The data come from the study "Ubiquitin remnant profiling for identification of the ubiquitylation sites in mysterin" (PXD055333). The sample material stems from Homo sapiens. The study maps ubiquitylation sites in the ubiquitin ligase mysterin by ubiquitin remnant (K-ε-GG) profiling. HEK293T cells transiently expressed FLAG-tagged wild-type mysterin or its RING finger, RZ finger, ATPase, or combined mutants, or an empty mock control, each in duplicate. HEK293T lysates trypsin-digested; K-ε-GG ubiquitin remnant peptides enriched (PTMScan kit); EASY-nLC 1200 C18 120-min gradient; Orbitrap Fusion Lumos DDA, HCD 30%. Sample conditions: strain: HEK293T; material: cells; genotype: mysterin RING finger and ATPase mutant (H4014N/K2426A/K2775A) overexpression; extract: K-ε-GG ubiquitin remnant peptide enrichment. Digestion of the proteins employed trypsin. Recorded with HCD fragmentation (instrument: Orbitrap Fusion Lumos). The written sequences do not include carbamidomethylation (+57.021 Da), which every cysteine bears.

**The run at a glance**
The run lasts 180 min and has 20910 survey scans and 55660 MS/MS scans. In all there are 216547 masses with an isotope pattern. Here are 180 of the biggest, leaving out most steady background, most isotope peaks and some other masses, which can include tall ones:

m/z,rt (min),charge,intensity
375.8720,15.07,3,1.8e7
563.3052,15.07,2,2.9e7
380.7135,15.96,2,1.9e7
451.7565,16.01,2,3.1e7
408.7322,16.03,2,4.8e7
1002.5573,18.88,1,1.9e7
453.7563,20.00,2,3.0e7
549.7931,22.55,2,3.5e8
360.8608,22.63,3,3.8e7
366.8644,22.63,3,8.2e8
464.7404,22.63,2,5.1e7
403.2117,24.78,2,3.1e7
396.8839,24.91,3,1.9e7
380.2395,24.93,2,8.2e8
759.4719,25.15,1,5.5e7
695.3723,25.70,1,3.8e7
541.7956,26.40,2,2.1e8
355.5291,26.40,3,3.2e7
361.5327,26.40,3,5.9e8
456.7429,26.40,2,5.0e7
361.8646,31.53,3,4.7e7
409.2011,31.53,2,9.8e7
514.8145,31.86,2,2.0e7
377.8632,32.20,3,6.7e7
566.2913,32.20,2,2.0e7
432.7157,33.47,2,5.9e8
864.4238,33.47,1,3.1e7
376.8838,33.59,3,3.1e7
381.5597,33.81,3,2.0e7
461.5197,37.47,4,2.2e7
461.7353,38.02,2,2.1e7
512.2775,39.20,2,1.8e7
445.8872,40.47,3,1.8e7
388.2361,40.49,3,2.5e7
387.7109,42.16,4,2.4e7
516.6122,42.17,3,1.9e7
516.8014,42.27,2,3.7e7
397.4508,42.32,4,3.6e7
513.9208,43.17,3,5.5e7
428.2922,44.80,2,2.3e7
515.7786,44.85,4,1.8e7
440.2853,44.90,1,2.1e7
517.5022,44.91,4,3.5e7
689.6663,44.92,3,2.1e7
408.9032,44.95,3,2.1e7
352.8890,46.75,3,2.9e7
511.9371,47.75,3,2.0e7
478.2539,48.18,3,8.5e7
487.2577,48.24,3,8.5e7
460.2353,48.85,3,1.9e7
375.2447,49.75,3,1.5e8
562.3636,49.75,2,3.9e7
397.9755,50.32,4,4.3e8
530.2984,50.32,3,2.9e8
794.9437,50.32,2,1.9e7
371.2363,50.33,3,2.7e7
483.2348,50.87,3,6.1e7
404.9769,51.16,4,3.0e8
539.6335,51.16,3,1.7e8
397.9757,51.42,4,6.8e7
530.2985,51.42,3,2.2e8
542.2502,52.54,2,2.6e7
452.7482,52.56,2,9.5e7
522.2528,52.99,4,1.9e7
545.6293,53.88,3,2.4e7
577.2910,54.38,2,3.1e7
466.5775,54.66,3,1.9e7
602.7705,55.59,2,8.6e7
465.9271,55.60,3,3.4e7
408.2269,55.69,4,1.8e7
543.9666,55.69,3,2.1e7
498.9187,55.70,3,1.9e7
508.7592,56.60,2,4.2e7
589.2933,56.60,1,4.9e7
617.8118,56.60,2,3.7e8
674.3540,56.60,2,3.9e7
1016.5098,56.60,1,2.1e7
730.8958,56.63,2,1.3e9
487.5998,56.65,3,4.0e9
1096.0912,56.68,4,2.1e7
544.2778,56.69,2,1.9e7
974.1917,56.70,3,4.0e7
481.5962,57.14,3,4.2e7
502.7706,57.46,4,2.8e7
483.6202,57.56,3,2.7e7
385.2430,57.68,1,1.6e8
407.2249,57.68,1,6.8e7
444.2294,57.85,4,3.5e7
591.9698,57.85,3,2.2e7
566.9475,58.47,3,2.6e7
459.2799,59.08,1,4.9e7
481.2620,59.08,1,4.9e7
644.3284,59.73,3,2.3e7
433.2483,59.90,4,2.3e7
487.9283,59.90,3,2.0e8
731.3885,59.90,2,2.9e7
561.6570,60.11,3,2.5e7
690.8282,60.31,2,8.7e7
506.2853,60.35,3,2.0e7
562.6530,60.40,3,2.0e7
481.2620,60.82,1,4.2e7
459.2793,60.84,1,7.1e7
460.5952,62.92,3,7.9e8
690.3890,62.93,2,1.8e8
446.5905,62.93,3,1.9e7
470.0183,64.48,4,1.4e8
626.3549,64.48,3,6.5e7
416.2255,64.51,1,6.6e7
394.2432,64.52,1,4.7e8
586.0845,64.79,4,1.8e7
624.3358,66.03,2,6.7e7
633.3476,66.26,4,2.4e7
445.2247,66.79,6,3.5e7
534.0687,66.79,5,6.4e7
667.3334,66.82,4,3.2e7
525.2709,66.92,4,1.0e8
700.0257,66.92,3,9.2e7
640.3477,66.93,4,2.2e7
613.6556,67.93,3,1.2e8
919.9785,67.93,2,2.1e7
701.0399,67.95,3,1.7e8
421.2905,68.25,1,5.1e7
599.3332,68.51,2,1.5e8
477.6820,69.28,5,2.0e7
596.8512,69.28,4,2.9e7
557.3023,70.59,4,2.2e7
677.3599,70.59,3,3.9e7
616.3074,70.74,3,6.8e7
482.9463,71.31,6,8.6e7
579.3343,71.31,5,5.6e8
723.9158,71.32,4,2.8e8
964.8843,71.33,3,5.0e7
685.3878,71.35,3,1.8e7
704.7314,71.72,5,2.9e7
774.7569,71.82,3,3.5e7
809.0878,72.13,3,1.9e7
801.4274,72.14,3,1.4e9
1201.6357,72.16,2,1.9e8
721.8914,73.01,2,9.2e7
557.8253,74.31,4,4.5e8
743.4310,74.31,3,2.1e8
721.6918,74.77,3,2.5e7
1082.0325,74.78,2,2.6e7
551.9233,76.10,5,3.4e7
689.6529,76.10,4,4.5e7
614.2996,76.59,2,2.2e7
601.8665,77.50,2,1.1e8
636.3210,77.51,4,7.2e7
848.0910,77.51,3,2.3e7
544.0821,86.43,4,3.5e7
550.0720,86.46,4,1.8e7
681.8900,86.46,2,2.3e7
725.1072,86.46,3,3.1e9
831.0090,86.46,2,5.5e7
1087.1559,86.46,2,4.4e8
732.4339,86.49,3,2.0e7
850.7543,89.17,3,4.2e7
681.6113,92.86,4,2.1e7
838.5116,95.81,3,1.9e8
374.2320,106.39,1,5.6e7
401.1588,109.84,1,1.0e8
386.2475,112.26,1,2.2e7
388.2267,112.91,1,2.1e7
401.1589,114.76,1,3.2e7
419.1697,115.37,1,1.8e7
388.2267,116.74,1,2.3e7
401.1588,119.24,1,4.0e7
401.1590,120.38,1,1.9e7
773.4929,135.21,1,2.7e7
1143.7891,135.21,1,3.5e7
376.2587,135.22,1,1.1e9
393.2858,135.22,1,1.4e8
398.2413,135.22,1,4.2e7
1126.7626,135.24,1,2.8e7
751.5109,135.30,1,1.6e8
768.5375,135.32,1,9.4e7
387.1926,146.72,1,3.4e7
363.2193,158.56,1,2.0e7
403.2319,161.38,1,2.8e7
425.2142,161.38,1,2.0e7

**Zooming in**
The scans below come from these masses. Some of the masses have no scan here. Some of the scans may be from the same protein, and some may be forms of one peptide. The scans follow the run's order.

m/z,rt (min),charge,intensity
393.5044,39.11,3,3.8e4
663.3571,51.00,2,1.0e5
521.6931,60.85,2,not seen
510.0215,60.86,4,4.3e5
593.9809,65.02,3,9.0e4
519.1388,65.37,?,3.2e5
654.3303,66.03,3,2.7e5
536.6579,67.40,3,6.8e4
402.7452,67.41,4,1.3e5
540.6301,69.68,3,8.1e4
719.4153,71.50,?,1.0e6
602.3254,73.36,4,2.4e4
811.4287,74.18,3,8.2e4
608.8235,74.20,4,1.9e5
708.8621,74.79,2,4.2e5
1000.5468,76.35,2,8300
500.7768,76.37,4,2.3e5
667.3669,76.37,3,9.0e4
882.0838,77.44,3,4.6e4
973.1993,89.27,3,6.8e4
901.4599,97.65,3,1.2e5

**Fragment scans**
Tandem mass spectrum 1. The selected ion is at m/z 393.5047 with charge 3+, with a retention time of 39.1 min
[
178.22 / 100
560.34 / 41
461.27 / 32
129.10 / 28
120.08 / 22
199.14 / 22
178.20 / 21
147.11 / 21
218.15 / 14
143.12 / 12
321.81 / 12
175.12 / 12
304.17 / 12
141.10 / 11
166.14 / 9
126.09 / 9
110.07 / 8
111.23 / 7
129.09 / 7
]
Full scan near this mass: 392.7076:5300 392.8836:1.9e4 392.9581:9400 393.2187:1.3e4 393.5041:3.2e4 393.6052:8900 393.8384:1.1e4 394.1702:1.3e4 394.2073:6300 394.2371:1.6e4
Candidate sequences: no reliable match

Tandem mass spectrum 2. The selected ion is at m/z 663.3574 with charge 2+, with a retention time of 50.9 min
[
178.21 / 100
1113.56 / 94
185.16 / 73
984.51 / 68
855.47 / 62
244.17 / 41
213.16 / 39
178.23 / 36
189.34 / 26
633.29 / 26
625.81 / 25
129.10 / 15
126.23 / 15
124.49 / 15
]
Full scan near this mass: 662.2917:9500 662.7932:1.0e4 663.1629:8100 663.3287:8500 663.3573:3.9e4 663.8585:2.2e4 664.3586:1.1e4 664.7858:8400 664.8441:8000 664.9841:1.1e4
Candidate sequences: {"VLEEANQAINPK": "90%"}
Assigned peaks: 1113.56 = y10; 185.16 = a2; 984.51 = y9; 855.47 = y8; 244.17 = y2; 213.16 = b2; 129.10 = y1-18

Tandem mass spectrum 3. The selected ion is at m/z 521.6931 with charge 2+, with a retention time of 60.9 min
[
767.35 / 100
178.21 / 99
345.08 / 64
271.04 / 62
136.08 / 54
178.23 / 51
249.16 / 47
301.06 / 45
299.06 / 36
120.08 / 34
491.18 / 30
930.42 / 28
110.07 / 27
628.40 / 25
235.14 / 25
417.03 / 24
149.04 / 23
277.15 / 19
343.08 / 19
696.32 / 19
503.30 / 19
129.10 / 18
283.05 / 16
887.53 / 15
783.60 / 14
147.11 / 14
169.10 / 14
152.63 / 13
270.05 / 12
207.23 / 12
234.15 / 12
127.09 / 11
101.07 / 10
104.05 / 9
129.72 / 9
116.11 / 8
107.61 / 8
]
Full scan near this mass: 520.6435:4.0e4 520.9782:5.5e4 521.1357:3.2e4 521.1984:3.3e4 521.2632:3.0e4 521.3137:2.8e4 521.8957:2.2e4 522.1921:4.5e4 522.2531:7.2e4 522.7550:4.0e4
Candidate sequences: unknown

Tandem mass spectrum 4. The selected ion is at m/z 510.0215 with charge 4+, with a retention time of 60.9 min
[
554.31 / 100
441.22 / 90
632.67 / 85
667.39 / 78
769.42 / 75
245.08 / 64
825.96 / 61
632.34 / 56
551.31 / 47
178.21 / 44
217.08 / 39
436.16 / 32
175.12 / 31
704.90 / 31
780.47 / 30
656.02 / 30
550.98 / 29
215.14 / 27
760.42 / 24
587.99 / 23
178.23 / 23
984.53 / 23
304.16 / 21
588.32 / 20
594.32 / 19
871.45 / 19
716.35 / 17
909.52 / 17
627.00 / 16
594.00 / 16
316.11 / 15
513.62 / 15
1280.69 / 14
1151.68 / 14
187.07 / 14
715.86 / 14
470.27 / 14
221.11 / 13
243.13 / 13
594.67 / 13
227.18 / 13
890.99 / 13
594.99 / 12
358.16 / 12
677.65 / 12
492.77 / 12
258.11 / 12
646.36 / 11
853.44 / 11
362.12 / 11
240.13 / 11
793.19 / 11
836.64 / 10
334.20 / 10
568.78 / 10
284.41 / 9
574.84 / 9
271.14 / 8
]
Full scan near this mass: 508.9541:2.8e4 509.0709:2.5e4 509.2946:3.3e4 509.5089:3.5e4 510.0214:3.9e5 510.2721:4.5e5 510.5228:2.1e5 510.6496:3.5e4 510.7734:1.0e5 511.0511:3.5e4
Candidate sequences: {"AADEIEK(+114.04)EKELLIHER": "65%", "AADEIEKEK(+114.04)ELLIHER": "35%"}
Too few site-determining ions to place the modification firmly.
Assigned peaks (best match): 554.31 = y4; 441.22 = y3; 632.67 = y14(3+) 13C; 667.39 = y5; 769.42 = y11(2+); 245.08 = internal DE; 825.96 = y12(2+); 632.34 = y14(3+); 551.31 = y12(3+) 13C; 217.08 = internal DE-28; 175.12 = y1; 704.90 = y10(2+); 780.47 = y6; 656.02 = y15(3+); 550.98 = y12(3+); 215.14 = internal EI-28; 760.42 = y11-18(2+); 304.16 = y2; 909.52 = y7; 594.00 = y13(3+); 316.11 = internal ADE; 187.07 = internal AD; 470.27 = y10(3+); 221.11 = y3(2+); 243.13 = internal EI; 227.18 = internal LL; 358.16 = internal DEI; 258.11 = b3

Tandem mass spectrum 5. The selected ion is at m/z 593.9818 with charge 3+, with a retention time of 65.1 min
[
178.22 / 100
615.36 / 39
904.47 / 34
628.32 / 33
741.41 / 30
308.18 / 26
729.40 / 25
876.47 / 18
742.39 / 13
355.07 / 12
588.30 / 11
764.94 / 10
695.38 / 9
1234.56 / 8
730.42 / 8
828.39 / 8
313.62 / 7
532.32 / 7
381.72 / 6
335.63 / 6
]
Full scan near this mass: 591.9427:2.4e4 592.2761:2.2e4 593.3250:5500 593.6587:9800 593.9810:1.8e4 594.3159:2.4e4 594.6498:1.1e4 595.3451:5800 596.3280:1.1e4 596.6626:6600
Candidate sequences: {"RLWGDIYFNPK(+114.04)TR": "90%"}
Assigned peaks: 615.36 = y4; 904.47 = b7; 628.32 = b5; 741.41 = b6; 308.18 = y4(2+); 729.40 = y5; 876.47 = y6; 588.30 = p-17(3+)

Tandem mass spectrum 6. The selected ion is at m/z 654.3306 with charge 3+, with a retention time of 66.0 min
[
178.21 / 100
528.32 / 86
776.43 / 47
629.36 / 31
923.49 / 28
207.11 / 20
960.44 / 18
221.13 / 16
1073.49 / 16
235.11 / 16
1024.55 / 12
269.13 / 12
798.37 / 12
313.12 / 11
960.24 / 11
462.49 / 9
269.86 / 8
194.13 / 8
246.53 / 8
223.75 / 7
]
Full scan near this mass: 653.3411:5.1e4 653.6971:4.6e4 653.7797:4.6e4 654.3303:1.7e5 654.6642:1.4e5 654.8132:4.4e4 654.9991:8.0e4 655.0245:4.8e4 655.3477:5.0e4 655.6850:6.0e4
Candidate sequences: {"STNK(+114.04)GTAYTFFTPGNLK": "90%"}
Assigned peaks: 528.32 = y5; 776.43 = y7; 629.36 = y6; 923.49 = y8; 207.11 = internal AY-28; 235.11 = internal AY; 1024.55 = y9; 269.13 = internal PGN

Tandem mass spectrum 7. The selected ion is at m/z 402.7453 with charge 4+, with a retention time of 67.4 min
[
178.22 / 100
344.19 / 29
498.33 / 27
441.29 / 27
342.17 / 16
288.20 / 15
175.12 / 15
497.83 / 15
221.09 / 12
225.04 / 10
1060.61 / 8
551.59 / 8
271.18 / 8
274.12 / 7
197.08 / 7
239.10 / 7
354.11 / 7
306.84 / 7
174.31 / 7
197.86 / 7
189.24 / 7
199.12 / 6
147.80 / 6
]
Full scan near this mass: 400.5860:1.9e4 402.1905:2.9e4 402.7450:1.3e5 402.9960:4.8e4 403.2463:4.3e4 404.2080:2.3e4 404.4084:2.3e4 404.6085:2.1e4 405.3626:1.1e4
Candidate sequences: {"EELK(+114.04)LNIRPLLR": "90%"}
Assigned peaks: 344.19 = a3; 498.33 = y4; 441.29 = y7(2+); 288.20 = y2; 175.12 = y1; 497.83 = y8(2+); 271.18 = y2-17

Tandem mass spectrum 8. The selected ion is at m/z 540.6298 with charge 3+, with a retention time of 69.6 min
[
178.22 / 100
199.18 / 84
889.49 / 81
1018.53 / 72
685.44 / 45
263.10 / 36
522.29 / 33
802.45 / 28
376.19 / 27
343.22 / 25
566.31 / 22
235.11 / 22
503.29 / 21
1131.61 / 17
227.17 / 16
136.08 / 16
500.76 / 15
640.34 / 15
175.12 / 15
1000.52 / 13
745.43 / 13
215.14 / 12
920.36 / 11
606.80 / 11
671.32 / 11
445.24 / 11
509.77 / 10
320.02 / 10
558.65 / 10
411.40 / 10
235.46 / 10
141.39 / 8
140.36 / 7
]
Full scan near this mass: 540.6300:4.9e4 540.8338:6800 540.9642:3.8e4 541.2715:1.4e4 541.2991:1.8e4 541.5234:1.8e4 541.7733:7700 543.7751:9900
Candidate sequences: {"LIDFLESGK(+114.04)TNLR": "99%"}
Assigned peaks: 199.18 = a2; 889.49 = y7; 1018.53 = y8; 263.10 = internal DF; 802.45 = y6; 566.31 = y9(2+); 235.11 = internal DF-28; 503.29 = y4; 1131.61 = y9; 227.17 = b2; 500.76 = y8-18(2+); 175.12 = y1; 1000.52 = y8-18; 745.43 = y5; 445.24 = y7(2+); 509.77 = y8(2+)

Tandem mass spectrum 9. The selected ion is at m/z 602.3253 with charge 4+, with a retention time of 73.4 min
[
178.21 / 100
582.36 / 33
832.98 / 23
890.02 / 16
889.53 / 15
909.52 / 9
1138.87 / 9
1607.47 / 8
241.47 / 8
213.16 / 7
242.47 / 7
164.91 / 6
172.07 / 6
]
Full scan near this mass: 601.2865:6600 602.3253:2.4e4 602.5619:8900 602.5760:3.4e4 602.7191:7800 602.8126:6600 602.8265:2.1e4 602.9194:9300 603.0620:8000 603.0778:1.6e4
Candidate sequences: {"GNEEAQIFRPLK(+114.04)FNTTSVIK": "55%", "GNEEAQIFRPLKFNTTSVIK(+114.04)": "5%"}
Too few site-determining ions to place the modification firmly.
Assigned peaks (best match): 832.98 = y13(2+); 889.53 = y14(2+); 172.07 = b2

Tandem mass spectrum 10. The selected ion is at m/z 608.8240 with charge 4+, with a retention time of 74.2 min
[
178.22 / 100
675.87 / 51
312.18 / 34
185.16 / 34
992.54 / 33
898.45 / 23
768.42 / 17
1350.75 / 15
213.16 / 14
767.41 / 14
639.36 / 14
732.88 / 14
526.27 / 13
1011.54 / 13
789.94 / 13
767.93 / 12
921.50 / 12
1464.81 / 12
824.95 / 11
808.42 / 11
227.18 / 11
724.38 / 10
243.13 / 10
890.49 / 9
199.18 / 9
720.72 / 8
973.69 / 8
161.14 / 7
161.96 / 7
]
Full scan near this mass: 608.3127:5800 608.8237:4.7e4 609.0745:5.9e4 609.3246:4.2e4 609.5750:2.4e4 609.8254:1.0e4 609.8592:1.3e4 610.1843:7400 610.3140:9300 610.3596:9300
Candidate sequences: {"VLEEANQAINPK(+114.04)LMQLVDHR": "99%"}
Assigned peaks: 675.87 = y10(2+); 312.18 = y2; 185.16 = a2; 898.45 = y7; 768.42 = b13(2+) 13C; 1350.75 = y10; 213.16 = b2; 767.41 = y6; 639.36 = y5; 732.88 = y11(2+); 526.27 = y4; 1011.54 = y8; 767.93 = b13(2+); 824.95 = y13(2+); 724.38 = y11-17(2+); 243.13 = internal LE

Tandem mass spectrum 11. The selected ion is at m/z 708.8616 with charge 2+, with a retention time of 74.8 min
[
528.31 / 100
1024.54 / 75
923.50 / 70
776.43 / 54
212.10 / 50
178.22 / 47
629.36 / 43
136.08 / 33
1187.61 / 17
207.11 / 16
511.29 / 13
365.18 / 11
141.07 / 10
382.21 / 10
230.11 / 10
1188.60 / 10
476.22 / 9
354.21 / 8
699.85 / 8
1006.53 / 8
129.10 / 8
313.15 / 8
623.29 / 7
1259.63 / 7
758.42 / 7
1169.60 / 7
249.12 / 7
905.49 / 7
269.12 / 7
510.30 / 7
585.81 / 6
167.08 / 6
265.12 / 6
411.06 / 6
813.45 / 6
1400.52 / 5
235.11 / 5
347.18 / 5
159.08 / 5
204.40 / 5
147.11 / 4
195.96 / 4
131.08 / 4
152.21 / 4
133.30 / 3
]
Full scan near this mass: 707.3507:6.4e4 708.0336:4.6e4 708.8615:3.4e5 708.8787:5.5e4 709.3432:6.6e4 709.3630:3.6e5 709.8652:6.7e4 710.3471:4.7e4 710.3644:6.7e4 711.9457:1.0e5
Relative to scan 6, the neutral mass is about 544.26 Da lighter. Shared peaks include scan 6's y5, y6, y7, y8 and y9.
Candidate sequences: {"GTAYTFFTPGNLK": "99%"}
Assigned peaks: 528.31 = y5; 1024.54 = y9; 923.50 = y8; 776.43 = y7; 212.10 = b3-18; 629.36 = y6; 136.08 = imm. Y; 1187.61 = y10; 207.11 = internal AY-28; 511.29 = y5-17; 141.07 = b2-18; 382.21 = internal PGNL; 230.11 = b3; 476.22 = b5-18; 699.85 = p-18(2+); 1006.53 = y9-18; 129.10 = y1-18; 758.42 = y7-18; 1169.60 = y10-18; 249.12 = internal TF; 905.49 = y8-18; 269.12 = internal PGN; 265.12 = internal YT; 235.11 = internal AY; 159.08 = b2; 147.11 = y1; 131.08 = a2

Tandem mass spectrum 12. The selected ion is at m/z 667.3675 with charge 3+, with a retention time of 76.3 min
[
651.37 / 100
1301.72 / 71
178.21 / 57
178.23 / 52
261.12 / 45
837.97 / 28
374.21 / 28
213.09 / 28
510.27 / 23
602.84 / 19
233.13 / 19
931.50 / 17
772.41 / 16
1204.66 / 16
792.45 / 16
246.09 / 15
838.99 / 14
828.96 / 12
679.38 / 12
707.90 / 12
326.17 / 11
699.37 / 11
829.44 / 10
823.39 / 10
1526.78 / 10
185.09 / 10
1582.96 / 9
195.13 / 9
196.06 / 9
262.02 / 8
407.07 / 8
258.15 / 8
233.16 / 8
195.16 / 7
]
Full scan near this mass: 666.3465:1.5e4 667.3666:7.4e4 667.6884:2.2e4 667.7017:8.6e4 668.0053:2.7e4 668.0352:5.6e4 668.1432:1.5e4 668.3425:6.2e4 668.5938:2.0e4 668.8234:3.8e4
Candidate sequences: {"DPIPYLPPLEK(+114.04)LPHEK": "90%"}
Assigned peaks: 651.37 = y10(2+); 1301.72 = y10; 261.12 = internal PY; 837.97 = y13(2+); 374.21 = internal IPY; 213.09 = b2; 510.27 = y4; 602.84 = y9(2+); 233.13 = internal PY-28; 1204.66 = y9; 792.45 = internal PPLEK(+114.04)L; 828.96 = y13-18(2+); 707.90 = y11(2+); 326.17 = b3; 699.37 = b6; 829.44 = y13-17(2+); 185.09 = a2; 258.15 = y2-18

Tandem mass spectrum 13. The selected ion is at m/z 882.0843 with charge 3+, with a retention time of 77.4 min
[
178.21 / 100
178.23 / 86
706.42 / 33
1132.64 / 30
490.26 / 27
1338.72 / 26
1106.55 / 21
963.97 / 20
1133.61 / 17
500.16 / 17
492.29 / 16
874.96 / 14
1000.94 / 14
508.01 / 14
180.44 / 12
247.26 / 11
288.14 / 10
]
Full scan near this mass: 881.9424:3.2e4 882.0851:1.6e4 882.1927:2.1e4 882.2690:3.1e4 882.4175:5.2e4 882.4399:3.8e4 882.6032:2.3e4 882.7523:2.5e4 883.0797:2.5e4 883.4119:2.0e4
Candidate sequences: {"MWDPHNDPNAQGDAFK(+114.04)TLFVAR": "60%"}
Assigned peaks: 706.42 = y6; 1338.72 = y11; 1106.55 = y19(2+); 492.29 = y4; 874.96 = y15(2+)

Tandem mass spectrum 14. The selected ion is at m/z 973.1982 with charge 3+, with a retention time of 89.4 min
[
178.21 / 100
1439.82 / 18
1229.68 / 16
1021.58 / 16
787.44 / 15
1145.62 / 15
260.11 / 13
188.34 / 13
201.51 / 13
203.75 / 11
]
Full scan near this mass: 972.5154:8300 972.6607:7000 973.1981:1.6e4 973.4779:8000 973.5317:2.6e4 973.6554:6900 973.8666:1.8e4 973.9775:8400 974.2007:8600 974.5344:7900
Candidate sequences: {"VPAGNWVLIEGVDQPIVK(+114.04)TATITEPR": "60%"}
Assigned peaks: 1439.82 = y12; 1229.68 = y10; 787.44 = y7

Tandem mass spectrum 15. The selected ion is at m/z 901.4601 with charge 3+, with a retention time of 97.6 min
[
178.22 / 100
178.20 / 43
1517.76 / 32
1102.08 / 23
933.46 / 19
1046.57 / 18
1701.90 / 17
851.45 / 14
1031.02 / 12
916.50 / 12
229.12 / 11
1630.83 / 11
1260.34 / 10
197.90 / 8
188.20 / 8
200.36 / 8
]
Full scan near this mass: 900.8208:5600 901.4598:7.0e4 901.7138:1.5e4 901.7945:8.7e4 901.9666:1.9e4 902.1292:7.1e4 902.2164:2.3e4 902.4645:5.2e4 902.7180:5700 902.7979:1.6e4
Candidate sequences: {"LDNSASGASVVAIDNK(+114.04)IEQAMDLVK": "90%"}
Assigned peaks: 1517.76 = y12; 933.46 = y8; 1046.57 = y9; 1701.90 = y14; 851.45 = y14(2+); 229.12 = b2; 1630.83 = y13

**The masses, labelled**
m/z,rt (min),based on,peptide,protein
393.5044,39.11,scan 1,unassigned,-
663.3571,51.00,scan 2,VLEEANQAINPK,DDX17
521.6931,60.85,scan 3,unassigned,-
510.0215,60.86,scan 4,AADEIEK(+114.04)EKELLIHER (site uncertain),OTULIN
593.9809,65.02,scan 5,RLWGDIYFNPK(+114.04)TR,EFTUD2
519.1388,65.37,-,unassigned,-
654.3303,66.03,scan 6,STNK(+114.04)GTAYTFFTPGNLK,DDX17
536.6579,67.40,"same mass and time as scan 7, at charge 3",EELK(+114.04)LNIRPLLR,EFTUD2
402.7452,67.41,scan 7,EELK(+114.04)LNIRPLLR,EFTUD2
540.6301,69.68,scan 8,LIDFLESGK(+114.04)TNLR,DDX17
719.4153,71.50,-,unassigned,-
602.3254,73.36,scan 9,GNEEAQIFRPLK(+114.04)FNTTSVIK (uncertain),"EFTUD2, if the peptide is right"
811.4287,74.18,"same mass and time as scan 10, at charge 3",VLEEANQAINPK(+114.04)LMQLVDHR,DDX17
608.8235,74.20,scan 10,VLEEANQAINPK(+114.04)LMQLVDHR,DDX17
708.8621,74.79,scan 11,GTAYTFFTPGNLK,DDX17
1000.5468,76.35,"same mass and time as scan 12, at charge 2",DPIPYLPPLEK(+114.04)LPHEK,SNRNP70
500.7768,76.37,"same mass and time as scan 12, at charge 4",DPIPYLPPLEK(+114.04)LPHEK,SNRNP70
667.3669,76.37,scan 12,DPIPYLPPLEK(+114.04)LPHEK,SNRNP70
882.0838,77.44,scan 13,MWDPHNDPNAQGDAFK(+114.04)TLFVAR (uncertain),"SNRNP70, if the peptide is right"
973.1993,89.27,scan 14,VPAGNWVLIEGVDQPIVK(+114.04)TATITEPR (uncertain),"EFTUD2, if the peptide is right"
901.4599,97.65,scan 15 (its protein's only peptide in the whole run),LDNSASGASVVAIDNK(+114.04)IEQAMDLVK,TSC22D3 (rests on one peptide)

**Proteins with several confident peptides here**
- Scans 2, 6, 8, 10 and 11: 5 peptides of Probable ATP-dependent RNA helicase DDX17 (DDX17, Q92841). These scans cover residues 305-317, 512-528 and 536-555 of its 729 residues.
- Scans 5 and 7: 2 peptides of 116 kDa U5 small nuclear ribonucleoprotein component (EFTUD2, Q15029). These scans cover residues 342-354 and 406-417 of its 972 residues. Scans 9 and 14 may belong here too.